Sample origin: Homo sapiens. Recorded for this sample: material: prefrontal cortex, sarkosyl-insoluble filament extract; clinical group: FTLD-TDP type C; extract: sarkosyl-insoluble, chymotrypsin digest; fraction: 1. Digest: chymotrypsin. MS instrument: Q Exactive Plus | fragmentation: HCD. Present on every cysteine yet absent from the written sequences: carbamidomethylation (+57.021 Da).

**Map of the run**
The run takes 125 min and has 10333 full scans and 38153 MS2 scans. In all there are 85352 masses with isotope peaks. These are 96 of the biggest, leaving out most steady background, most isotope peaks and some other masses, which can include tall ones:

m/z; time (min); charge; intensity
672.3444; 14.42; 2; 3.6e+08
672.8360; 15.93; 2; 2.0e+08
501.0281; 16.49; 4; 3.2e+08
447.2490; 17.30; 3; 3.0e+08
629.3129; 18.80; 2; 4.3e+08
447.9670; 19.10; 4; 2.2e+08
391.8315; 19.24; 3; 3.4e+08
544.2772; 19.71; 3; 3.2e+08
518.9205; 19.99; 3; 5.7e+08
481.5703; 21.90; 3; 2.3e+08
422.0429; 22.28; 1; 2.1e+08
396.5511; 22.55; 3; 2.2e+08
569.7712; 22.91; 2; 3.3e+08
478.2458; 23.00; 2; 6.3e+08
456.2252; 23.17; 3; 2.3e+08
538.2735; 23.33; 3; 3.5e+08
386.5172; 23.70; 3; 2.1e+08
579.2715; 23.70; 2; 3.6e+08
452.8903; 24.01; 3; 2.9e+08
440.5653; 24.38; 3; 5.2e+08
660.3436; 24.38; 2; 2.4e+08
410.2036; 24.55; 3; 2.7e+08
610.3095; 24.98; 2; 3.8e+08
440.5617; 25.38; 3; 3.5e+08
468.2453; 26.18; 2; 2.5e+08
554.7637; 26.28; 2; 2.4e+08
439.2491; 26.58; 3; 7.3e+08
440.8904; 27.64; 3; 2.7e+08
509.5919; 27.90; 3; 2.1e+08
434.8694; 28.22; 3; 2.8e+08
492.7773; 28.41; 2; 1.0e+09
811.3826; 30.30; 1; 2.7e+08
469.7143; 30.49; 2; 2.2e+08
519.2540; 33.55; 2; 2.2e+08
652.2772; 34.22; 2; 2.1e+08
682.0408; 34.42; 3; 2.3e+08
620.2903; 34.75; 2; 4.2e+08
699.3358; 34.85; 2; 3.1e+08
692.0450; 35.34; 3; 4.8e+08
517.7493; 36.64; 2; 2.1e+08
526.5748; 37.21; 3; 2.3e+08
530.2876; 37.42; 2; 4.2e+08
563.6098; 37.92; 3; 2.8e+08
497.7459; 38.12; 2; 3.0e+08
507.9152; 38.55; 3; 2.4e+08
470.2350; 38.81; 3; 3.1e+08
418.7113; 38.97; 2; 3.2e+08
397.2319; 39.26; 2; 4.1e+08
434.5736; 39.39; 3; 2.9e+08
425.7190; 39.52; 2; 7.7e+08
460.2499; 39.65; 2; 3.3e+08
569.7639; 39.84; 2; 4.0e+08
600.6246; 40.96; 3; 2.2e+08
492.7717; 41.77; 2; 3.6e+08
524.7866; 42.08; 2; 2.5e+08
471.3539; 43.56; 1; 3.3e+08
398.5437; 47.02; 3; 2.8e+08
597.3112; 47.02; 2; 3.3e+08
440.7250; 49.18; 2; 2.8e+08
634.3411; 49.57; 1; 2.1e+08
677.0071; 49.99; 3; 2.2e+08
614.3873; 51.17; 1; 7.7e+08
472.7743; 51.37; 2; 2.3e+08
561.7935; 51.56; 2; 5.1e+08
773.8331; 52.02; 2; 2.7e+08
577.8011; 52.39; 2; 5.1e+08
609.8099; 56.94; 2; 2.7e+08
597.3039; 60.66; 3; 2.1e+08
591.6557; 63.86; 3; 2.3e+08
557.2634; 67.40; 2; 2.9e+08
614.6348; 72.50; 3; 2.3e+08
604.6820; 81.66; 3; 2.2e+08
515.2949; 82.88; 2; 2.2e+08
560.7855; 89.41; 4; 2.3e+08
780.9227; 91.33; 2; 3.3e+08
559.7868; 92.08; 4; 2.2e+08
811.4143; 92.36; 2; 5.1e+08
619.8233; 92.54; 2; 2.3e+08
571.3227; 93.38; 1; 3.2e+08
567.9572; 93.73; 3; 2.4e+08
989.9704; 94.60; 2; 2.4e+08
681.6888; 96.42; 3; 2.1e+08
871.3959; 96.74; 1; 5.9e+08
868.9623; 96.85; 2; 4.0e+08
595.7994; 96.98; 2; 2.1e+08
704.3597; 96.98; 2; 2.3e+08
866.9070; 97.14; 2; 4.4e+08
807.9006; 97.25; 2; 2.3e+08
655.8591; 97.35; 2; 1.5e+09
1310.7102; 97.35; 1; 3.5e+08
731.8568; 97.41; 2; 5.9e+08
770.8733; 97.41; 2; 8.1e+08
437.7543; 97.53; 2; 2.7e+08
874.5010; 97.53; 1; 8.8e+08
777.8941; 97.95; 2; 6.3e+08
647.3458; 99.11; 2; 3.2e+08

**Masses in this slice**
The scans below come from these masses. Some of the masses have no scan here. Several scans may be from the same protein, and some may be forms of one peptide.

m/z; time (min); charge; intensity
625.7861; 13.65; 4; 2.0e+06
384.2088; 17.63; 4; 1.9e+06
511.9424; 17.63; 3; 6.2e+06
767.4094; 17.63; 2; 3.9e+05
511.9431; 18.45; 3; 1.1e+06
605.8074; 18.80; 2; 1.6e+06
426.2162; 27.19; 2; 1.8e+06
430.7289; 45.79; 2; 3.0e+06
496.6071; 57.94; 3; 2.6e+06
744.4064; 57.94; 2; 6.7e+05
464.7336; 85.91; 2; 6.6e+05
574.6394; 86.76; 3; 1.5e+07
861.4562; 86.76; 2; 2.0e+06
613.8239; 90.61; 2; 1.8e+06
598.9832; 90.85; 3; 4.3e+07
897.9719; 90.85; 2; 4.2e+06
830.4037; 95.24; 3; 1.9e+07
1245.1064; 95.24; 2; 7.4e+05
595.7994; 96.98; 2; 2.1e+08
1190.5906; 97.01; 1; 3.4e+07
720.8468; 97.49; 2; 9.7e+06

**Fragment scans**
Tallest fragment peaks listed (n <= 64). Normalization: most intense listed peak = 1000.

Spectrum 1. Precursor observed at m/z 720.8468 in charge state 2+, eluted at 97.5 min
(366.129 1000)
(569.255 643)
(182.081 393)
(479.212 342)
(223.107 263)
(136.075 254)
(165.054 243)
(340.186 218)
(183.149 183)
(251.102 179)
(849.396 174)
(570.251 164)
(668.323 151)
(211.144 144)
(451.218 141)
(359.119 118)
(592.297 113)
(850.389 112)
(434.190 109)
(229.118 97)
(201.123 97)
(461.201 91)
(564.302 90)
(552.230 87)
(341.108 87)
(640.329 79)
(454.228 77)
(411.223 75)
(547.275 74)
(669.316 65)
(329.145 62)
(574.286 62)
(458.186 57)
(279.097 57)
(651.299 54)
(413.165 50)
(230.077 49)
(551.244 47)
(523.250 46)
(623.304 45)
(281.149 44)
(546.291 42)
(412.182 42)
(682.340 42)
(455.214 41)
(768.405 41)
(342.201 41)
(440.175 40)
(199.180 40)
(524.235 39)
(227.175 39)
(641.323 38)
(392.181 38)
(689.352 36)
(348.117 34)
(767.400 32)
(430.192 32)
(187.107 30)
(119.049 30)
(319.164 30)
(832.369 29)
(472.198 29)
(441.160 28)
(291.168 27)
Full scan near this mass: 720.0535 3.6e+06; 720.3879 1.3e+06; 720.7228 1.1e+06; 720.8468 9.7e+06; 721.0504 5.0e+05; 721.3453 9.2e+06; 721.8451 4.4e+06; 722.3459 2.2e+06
Likeliest peptide: SYDLLPIENDVY
Reliability: almost certain
Alternative assignments: n/a
Peak labels: 136.075 [Y immonium], 182.081 [y1], 183.149 [int LP-CO], 199.180 [int LL-CO], 201.123 [int DL-CO], 211.144 [int LP], 223.107 [a2], 227.175 [int LL], 229.118 [int DL], 230.077 [int ND], 251.102 [b2], 279.097 [int YD], 281.149 [y2], 329.145 [int NDV], 340.186 [int PIE], 341.108 [int END-H2O], 342.201 [int DLL], 348.117 [b3-H2O], 359.119 [int END], 366.129 [b3], 392.181 [int YDL], 451.218 [a4], 454.228 [int PIEN], 458.186 [int ENDV], 461.201 [b4-H2O], 479.212 [b4], 564.302 [a5], 569.255 [int PIEND], 574.286 [b5-H2O], 592.297 [b5], 668.323 [int PIENDV], 689.352 [b6], 832.369 [y7-NH3], 849.396 [y7]

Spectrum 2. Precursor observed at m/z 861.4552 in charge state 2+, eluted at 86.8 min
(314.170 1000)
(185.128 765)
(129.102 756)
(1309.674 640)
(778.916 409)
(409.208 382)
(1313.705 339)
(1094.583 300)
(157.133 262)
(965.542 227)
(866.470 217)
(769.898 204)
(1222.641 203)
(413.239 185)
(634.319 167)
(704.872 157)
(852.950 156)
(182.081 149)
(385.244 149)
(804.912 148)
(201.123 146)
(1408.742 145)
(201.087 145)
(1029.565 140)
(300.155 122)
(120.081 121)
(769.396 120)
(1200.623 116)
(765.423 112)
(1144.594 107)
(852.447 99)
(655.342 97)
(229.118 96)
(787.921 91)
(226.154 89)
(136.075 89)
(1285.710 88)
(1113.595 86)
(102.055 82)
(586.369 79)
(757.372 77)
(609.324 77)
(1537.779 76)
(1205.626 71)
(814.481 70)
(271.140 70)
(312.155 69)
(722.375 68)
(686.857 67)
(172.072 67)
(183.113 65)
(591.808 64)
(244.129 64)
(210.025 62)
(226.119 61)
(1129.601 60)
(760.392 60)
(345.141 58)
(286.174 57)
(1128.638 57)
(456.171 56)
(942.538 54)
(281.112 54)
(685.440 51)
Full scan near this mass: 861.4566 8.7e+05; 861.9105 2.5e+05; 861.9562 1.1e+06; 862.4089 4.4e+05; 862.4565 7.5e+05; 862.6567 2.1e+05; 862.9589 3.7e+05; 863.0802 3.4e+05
Likeliest peptide: IAEVSQEVTRSLKDF
Reliability: almost certain
Alternative assignments: n/a
Peak labels: 102.055 [E immonium], 120.081 [F immonium], 157.133 [a2], 183.113 [int VT-H2O], 185.128 [b2], 201.087 [int AE], 201.123 [int VT], 229.118 [int EV], 244.129 [int KD], 281.112 [y2], 286.174 [a3], 300.155 [int AEV], 314.170 [b3], 345.141 [int SQE], 385.244 [a4], 409.208 [y3], 413.239 [b4], 591.808 [b11-H2O 2+], 609.324 [y5], 655.342 [y11 2+], 704.872 [y12 2+], 757.372 [b7], 760.392 [y13-H2O 2+], 765.423 [y6], 769.396 [y13 2+], 769.898 [y13 2+ 13C], 778.916 [b14 2+], 804.912 [y14 2+], 852.447 [p-H2O 2+], 852.950 [p-NH3 2+], 866.470 [y7], 965.542 [y8], 1094.583 [y9], 1113.595 [b10], 1200.623 [b11], 1205.626 [y10-NH3], 1222.641 [y10], 1285.710 [a12], 1309.674 [y11], 1313.705 [b12], 1408.742 [y12], 1537.779 [y13]

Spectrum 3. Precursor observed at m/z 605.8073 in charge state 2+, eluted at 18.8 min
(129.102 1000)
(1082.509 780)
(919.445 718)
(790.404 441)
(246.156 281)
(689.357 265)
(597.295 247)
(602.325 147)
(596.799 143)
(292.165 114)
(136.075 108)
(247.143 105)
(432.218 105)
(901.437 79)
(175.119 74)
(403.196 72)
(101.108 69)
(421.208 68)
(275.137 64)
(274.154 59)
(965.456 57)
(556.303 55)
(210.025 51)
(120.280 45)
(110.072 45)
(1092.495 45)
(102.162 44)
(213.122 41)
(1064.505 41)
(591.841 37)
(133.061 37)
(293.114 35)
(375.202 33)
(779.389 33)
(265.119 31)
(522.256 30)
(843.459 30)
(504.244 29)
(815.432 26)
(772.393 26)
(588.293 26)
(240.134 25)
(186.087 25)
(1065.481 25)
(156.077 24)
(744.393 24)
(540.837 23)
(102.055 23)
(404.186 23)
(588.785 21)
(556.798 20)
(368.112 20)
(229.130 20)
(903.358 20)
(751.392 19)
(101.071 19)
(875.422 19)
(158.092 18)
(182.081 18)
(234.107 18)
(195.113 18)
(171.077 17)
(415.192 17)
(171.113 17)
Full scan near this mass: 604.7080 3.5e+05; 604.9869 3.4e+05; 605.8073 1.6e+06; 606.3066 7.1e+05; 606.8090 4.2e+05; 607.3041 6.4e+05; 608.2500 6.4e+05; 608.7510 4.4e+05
Likeliest peptide: KYETSGIGEAR
Reliability: almost certain
Alternative assignments: n/a
Peak labels: 101.108 [a1], 102.055 [E immonium], 136.075 [Y immonium], 158.092 [y1-NH3], 171.113 [int GI], 175.119 [y1], 229.130 [y2-NH3], 246.156 [y2], 265.119 [int YE-CO], 274.154 [b2-H2O], 275.137 [b2-NH3], 292.165 [b2], 293.114 [int YE], 375.202 [y3], 403.196 [b3-H2O], 415.192 [y4-NH3], 421.208 [b3], 432.218 [y4], 504.244 [b4-H2O], 522.256 [b4], 596.799 [p-H2O 2+], 597.295 [p-NH3 2+], 602.325 [y6], 689.357 [y7], 751.392 [a7], 772.393 [y8-H2O], 779.389 [b7], 790.404 [y8], 901.437 [y9-H2O], 919.445 [y9], 965.456 [b9], 1064.505 [y10-H2O], 1065.481 [y10-NH3], 1082.509 [y10]

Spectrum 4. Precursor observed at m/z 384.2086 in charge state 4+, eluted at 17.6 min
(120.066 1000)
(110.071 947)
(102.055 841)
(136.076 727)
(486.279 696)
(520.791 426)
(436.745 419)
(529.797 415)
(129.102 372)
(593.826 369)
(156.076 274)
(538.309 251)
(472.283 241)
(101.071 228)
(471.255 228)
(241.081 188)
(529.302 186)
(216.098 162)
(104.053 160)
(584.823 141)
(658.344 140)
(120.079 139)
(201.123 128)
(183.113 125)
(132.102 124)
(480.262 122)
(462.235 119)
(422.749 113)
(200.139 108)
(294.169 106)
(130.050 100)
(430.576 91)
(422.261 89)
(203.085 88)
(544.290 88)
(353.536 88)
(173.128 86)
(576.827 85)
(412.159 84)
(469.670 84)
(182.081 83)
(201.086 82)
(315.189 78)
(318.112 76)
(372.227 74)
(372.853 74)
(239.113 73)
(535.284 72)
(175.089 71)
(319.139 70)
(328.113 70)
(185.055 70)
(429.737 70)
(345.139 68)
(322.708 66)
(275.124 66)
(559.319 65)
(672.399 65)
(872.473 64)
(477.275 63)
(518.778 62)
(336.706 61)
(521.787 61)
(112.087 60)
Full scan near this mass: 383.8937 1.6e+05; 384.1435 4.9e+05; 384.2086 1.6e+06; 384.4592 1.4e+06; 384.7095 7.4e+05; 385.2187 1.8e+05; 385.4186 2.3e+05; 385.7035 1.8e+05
Likeliest peptide: RHKHIAEVSQEVT
Reliability: almost certain
Alternative assignments: n/a
Peak labels: 101.071 [Q immonium], 102.055 [y1-H2O], 110.071 [H immonium], 112.087 [R-NH3 immonium], 120.066 [y1], 201.086 [int AE], 201.123 [y2-H2O], 216.098 [int SQ], 294.169 [b2], 336.706 [b5 2+], 345.139 [int SQE], 353.536 [b9 3+], 372.227 [b6 2+], 422.261 [b3], 436.745 [b7 2+], 477.275 [b8-H2O 2+], 486.279 [b8 2+], 520.791 [b9-H2O 2+], 529.797 [b9 2+], 559.319 [b4], 584.823 [b10-H2O 2+], 593.826 [b10 2+], 658.344 [b11 2+], 672.399 [b5], 872.473 [b7]

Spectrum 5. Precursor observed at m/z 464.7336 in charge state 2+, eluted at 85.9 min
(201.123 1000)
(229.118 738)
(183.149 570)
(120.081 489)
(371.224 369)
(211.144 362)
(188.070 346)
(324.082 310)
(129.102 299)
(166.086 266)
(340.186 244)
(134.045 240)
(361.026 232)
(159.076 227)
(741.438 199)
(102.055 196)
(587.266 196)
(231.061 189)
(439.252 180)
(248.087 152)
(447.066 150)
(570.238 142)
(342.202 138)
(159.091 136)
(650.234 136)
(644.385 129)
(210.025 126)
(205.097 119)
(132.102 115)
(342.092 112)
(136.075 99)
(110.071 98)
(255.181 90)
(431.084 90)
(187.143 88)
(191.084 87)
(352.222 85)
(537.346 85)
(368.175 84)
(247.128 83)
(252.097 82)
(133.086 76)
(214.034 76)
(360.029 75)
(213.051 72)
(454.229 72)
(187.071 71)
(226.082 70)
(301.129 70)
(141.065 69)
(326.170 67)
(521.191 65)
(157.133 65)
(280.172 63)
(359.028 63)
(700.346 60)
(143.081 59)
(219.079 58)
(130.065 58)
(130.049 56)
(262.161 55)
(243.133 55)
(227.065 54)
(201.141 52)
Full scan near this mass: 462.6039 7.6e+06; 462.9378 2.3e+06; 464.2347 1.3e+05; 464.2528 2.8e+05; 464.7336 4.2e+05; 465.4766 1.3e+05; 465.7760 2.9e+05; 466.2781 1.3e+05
Likeliest peptide: DLLPIEND
Reliability: almost certain
Alternative assignments: n/a
Peak labels: 102.055 [E immonium], 134.045 [y1], 201.123 [a2], 229.118 [b2], 231.061 [y2-NH3], 248.087 [y2], 340.186 [int PIE], 342.202 [b3], 439.252 [b4], 454.229 [int PIEN], 570.238 [y5-NH3], 587.266 [y5], 700.346 [y6]

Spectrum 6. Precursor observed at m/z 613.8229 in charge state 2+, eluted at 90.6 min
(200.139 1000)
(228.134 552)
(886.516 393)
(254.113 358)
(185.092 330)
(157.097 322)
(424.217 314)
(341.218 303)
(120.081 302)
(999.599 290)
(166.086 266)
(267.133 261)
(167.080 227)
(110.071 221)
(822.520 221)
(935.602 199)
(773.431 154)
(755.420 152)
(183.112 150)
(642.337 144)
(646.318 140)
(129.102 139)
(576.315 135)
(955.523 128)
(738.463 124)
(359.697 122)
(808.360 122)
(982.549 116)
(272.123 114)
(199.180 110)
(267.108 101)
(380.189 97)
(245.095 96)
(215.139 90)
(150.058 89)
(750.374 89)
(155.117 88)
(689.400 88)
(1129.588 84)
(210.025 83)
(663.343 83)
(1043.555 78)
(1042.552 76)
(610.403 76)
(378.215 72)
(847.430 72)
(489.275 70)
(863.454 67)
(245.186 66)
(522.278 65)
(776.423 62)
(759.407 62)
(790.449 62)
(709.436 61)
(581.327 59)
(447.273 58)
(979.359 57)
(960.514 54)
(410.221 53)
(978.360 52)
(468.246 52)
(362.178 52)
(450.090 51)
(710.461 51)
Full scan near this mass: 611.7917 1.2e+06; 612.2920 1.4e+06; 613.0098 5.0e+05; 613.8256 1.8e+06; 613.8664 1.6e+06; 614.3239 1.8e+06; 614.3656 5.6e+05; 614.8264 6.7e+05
Likeliest peptide: PSSPVLHELTF
Reliability: almost certain
Alternative assignments: n/a
Peak labels: 110.071 [H immonium], 120.081 [F immonium], 157.097 [a2], 166.086 [y1], 167.080 [b2-H2O], 185.092 [b2], 254.113 [b3-H2O], 267.133 [y2], 272.123 [b3], 359.697 [b7 2+], 424.217 [b8 2+], 447.273 [int PVLH], 468.246 [b5], 522.278 [b10-H2O 2+], 576.315 [int PVLHE], 581.327 [b6], 646.318 [y5], 689.400 [int PVLHEL], 759.407 [y6], 847.430 [b8], 955.523 [y8], 960.514 [b9], 1042.552 [y9], 1043.555 [b10-H2O], 1129.588 [y10]

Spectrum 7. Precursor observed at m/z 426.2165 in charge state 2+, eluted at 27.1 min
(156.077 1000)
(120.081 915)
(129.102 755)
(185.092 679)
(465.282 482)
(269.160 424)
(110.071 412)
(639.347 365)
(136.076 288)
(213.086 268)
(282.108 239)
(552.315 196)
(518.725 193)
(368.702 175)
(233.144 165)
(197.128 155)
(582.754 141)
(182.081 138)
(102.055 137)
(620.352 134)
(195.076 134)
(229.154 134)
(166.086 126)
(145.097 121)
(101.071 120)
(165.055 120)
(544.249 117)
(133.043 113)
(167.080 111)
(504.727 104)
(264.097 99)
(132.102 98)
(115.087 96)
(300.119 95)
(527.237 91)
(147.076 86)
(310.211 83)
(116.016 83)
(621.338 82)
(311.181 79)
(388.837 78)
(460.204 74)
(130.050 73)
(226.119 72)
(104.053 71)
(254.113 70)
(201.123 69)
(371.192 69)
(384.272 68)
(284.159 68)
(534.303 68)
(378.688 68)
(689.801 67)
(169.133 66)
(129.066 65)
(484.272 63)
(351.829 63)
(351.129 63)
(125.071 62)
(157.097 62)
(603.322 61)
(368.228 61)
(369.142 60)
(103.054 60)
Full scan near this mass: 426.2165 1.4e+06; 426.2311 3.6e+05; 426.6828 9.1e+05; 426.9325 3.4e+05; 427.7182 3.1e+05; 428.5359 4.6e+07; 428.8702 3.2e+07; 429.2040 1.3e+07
Likeliest peptide: DPSSPVLH
Reliability: almost certain
Alternative assignments: n/a
Peak labels: 110.071 [H immonium], 156.077 [y1], 169.133 [int PV-CO], 185.092 [a2], 195.076 [b2-H2O], 197.128 [int PV], 213.086 [b2], 233.144 [y4 2+], 269.160 [y2], 282.108 [b3-H2O], 284.159 [int SPV], 300.119 [b3], 310.211 [int PVL], 368.228 [y3], 368.702 [y7 2+], 369.142 [b4-H2O], 371.192 [int SSPV], 465.282 [y4], 534.303 [y5-H2O], 552.315 [y5], 621.338 [y6-H2O], 639.347 [y6]

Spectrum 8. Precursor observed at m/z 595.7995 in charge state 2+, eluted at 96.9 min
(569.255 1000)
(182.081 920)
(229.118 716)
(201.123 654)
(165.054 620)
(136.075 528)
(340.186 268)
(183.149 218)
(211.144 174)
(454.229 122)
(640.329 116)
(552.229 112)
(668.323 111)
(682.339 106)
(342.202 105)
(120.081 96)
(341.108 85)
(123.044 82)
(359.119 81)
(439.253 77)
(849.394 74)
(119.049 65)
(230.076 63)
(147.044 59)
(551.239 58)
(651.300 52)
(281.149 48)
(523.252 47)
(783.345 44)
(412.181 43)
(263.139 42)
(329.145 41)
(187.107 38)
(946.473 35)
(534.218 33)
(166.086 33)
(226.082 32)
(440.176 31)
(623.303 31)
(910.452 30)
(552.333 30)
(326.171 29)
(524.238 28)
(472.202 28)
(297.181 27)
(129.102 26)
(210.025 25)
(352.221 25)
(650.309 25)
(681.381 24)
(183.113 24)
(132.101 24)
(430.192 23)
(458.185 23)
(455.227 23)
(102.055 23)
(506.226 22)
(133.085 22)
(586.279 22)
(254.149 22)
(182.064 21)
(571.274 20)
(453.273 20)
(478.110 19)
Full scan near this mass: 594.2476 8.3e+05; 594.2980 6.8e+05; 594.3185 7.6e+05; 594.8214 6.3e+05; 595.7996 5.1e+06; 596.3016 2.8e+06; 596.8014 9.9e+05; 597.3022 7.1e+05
Compared with scan 1, this peptide measures about 250.09 Da lighter. The peaks in common include scan 1's y1, y2 and y7. Moved by the same mass: that scan's b4 to 229.118 (b2 here), b5 to 342.202 (b3 here), b6 to 439.253 (b4 here).
Likeliest peptide: DLLPIENDVY
Reliability: almost certain
Alternative assignments: n/a
Peak labels: 102.055 [E immonium], 136.075 [Y immonium], 182.081 [y1], 183.149 [int LP-CO], 201.123 [a2], 211.144 [int LP], 229.118 [b2], 230.076 [int ND], 263.139 [y2-H2O], 281.149 [y2], 329.145 [int NDV], 340.186 [int PIE], 341.108 [int END-H2O], 342.202 [b3], 359.119 [int END], 439.253 [b4], 453.273 [int LPIE], 454.229 [int PIEN], 458.185 [int ENDV], 472.202 [int IEND], 552.333 [b5], 569.255 [int PIEND], 668.323 [int PIENDV], 681.381 [b6], 849.394 [y7], 910.452 [b8]

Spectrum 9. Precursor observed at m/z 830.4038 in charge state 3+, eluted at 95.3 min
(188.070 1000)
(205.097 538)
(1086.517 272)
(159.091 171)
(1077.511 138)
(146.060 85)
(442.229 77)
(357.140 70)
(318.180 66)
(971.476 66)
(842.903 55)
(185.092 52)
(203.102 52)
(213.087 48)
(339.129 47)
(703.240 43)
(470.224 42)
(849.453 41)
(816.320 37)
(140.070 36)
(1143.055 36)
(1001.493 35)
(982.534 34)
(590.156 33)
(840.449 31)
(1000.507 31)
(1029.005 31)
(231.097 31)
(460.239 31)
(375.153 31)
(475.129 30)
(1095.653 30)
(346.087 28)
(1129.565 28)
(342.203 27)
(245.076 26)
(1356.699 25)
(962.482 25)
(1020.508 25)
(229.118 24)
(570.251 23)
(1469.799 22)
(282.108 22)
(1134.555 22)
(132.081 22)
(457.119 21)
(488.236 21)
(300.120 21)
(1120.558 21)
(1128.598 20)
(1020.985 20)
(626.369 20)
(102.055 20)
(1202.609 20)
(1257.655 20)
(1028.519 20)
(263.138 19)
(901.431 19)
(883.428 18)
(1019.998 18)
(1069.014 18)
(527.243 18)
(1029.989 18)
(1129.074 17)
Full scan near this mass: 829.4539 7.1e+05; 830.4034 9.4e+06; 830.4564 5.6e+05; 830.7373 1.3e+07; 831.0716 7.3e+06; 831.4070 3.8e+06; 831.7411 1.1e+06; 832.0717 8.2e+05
Likeliest peptide: ETSGIGEARVKEVLLDEDDDLW
Reliability: almost certain
Alternative assignments: n/a
Peak labels: 102.055 [a1], 159.091 [W immonium], 203.102 [a2], 205.097 [y1], 213.087 [b2-H2O], 229.118 [int EV], 231.097 [b2], 245.076 [int DE], 300.120 [b3-H2O], 318.180 [y2], 342.203 [int EVL], 346.087 [int DDD], 357.140 [b4-H2O], 375.153 [b4], 460.239 [a5], 470.224 [b5-H2O], 475.129 [int DEDD], 488.236 [b5], 527.243 [b6-H2O], 840.449 [b16-H2O 2+], 849.453 [b16 2+], 883.428 [b9-H2O], 901.431 [b9], 962.482 [b18-H2O 2+], 971.476 [b18 2+], 1000.507 [b10], 1001.493 [y17 2+], 1019.998 [b19-H2O 2+], 1020.508 [b19-NH3 2+], 1029.005 [b19 2+], 1077.511 [b20-H2O 2+], 1086.517 [b20 2+], 1128.598 [b11], 1134.555 [b21-NH3 2+], 1143.055 [b21 2+], 1257.655 [b12], 1356.699 [b13], 1469.799 [b14]

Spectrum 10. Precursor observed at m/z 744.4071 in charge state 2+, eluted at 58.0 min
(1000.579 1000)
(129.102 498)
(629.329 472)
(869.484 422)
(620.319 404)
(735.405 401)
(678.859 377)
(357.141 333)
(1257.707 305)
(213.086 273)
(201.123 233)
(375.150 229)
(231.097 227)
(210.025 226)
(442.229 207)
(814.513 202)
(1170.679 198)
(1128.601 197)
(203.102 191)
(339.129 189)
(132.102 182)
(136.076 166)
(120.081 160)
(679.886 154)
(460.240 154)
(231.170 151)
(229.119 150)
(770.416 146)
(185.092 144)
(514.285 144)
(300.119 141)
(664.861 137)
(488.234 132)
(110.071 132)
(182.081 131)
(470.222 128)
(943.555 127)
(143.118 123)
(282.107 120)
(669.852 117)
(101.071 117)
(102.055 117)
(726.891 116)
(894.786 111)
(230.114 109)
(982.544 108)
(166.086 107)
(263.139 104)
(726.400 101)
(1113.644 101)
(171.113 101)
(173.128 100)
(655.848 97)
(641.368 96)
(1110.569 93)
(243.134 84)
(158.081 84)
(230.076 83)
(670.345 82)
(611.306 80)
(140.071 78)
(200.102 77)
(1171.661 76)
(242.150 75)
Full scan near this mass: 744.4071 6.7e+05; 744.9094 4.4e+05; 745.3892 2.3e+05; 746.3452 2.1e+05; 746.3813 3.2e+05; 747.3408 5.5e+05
Relative to scan 9, this peptide measures about 1001.39 Da lighter. The peaks in common include that scan's b2, b4, b5 and b11.
Likeliest peptide: ETSGIGEARVKEVL
Reliability: almost certain
Alternative assignments: n/a
Peak labels: 102.055 [a1], 132.102 [y1], 143.118 [int GI-CO], 171.113 [int GI], 201.123 [int EV-CO], 203.102 [a2], 213.086 [b2-H2O], 229.119 [int EV], 231.097 [b2], 231.170 [y2], 300.119 [b3-H2O], 357.141 [b4-H2O], 375.150 [b4], 460.240 [a5], 470.222 [b5-H2O], 488.234 [b5], 620.319 [b12-H2O 2+], 629.329 [b12 2+], 669.852 [b13-H2O 2+], 670.345 [b13-NH3 2+], 678.859 [b13 2+], 679.886 [y13 2+], 735.405 [p-H2O 2+], 814.513 [y7], 943.555 [y8], 1000.579 [y9], 1128.601 [b11], 1170.679 [y11], 1257.707 [y12]

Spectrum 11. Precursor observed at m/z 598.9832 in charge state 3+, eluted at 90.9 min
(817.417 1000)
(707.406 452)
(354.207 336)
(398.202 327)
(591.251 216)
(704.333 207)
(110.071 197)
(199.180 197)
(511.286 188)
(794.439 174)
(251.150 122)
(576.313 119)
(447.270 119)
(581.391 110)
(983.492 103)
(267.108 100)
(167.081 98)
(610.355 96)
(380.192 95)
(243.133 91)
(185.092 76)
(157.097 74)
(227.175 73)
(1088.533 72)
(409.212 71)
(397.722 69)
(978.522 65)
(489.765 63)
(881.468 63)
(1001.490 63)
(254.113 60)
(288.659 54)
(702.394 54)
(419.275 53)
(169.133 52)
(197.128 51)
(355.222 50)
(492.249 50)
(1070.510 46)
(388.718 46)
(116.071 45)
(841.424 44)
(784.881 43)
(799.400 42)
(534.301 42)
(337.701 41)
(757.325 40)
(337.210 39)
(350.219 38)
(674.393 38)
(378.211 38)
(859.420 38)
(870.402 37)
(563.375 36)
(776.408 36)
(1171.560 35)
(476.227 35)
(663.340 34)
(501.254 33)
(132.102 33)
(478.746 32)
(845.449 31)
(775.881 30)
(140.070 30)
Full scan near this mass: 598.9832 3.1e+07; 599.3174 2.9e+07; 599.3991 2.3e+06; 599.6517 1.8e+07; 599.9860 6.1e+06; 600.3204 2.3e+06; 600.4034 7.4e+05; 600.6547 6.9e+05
Likeliest peptide: ILDRGFDPSSPVLHEL
Reliability: almost certain
Alternative assignments: n/a
Peak labels: 110.071 [H immonium], 132.102 [y1], 157.097 [int PS-CO], 167.081 [int PS-H2O], 169.133 [int PV-CO], 185.092 [int PS], 197.128 [int PV], 199.180 [a2], 227.175 [b2], 243.133 [y2-H2O], 251.150 [int LH], 267.108 [int HE], 350.219 [int VLH], 354.207 [y6 2+], 380.192 [y3-H2O], 388.718 [y7-H2O 2+], 397.722 [y7 2+], 398.202 [y3], 409.212 [b7 2+], 447.270 [int PVLH], 476.227 [int DRGF], 489.765 [y9 2+], 492.249 [b9-H2O 2+], 501.254 [b9 2+], 511.286 [y4], 576.313 [int PVLHE], 610.355 [y5], 674.393 [a6], 702.394 [b6], 707.406 [y6], 775.881 [y14-H2O 2+], 784.881 [y14 2+], 794.439 [y7], 799.400 [b7-H2O], 817.417 [b7], 841.424 [y15 2+], 881.468 [y8], 978.522 [y9], 983.492 [b9-H2O], 1088.533 [b10]

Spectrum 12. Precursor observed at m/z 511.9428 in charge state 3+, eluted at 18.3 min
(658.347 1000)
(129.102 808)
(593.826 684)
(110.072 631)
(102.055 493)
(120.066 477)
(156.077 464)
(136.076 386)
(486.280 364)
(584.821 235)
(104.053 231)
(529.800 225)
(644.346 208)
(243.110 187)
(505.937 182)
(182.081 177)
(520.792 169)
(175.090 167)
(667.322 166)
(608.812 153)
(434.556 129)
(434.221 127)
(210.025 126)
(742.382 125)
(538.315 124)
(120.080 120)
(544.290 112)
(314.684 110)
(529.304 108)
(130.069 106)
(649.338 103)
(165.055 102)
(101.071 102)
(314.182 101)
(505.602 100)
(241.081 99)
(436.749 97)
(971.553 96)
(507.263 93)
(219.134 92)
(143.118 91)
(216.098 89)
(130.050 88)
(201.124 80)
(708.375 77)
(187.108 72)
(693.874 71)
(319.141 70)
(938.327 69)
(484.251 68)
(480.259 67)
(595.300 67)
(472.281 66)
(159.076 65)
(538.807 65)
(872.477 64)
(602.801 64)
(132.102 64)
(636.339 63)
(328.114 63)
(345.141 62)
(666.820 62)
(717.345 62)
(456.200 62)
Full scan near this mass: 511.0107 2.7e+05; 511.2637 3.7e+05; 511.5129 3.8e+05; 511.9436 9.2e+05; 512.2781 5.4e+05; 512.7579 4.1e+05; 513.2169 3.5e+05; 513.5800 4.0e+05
The same neutral mass as scan 4, in a different charge state. Recurring here: scan 4's b7, b7 2+, b8 2+, b9 2+, b10 2+, b11 2+ and y1.
Likeliest peptide: RHKHIAEVSQEVT
Reliability: almost certain
Alternative assignments: n/a
Peak labels: 101.071 [Q immonium], 102.055 [y1-H2O], 110.072 [H immonium], 120.066 [y1], 187.108 [int VS], 201.124 [y2-H2O], 216.098 [int SQ], 219.134 [y2], 345.141 [int SQE], 436.749 [b7 2+], 486.280 [b8 2+], 505.937 [p-H2O 3+], 520.792 [b9-H2O 2+], 529.800 [b9 2+], 584.821 [b10-H2O 2+], 593.826 [b10 2+], 649.338 [b11-H2O 2+], 658.347 [b11 2+], 872.477 [b7], 971.553 [b8]

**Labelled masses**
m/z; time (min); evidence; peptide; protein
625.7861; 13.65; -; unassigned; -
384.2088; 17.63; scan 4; RHKHIAEVSQEVT; STXBP1
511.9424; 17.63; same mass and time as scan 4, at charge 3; RHKHIAEVSQEVT; STXBP1
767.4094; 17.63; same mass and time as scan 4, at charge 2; RHKHIAEVSQEVT; STXBP1
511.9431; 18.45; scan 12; RHKHIAEVSQEVT; STXBP1
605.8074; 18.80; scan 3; KYETSGIGEAR; STXBP1
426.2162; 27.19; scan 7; DPSSPVLH; STXBP1
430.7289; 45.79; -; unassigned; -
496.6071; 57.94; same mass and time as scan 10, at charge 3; ETSGIGEARVKEVL; STXBP1
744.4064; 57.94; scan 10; ETSGIGEARVKEVL; STXBP1
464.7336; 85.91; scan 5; DLLPIEND; STXBP1 (or a close relative)
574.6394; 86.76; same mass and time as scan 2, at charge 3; IAEVSQEVTRSLKDF; STXBP1
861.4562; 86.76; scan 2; IAEVSQEVTRSLKDF; STXBP1
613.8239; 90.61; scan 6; PSSPVLHELTF; STXBP1
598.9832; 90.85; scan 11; ILDRGFDPSSPVLHEL; STXBP1
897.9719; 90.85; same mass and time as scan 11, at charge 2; ILDRGFDPSSPVLHEL; STXBP1
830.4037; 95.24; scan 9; ETSGIGEARVKEVLLDEDDDLW; STXBP1
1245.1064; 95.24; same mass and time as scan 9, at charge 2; ETSGIGEARVKEVLLDEDDDLW; STXBP1
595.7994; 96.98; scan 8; DLLPIENDVY; STXBP1
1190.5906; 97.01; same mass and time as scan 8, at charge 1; DLLPIENDVY; STXBP1
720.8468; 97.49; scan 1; SYDLLPIENDVY; STXBP1

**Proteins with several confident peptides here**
- Scans 1, 2, 3, 4, 5, 6, 7, 8, 9, 10, 11 and 12: 11 peptides of Syntaxin-binding protein 1 (STXBP1, P61764). These scans cover residues 232-249, 253-288 and 292-310 of its 594 residues. 1 of the peptides could also come from a close relative.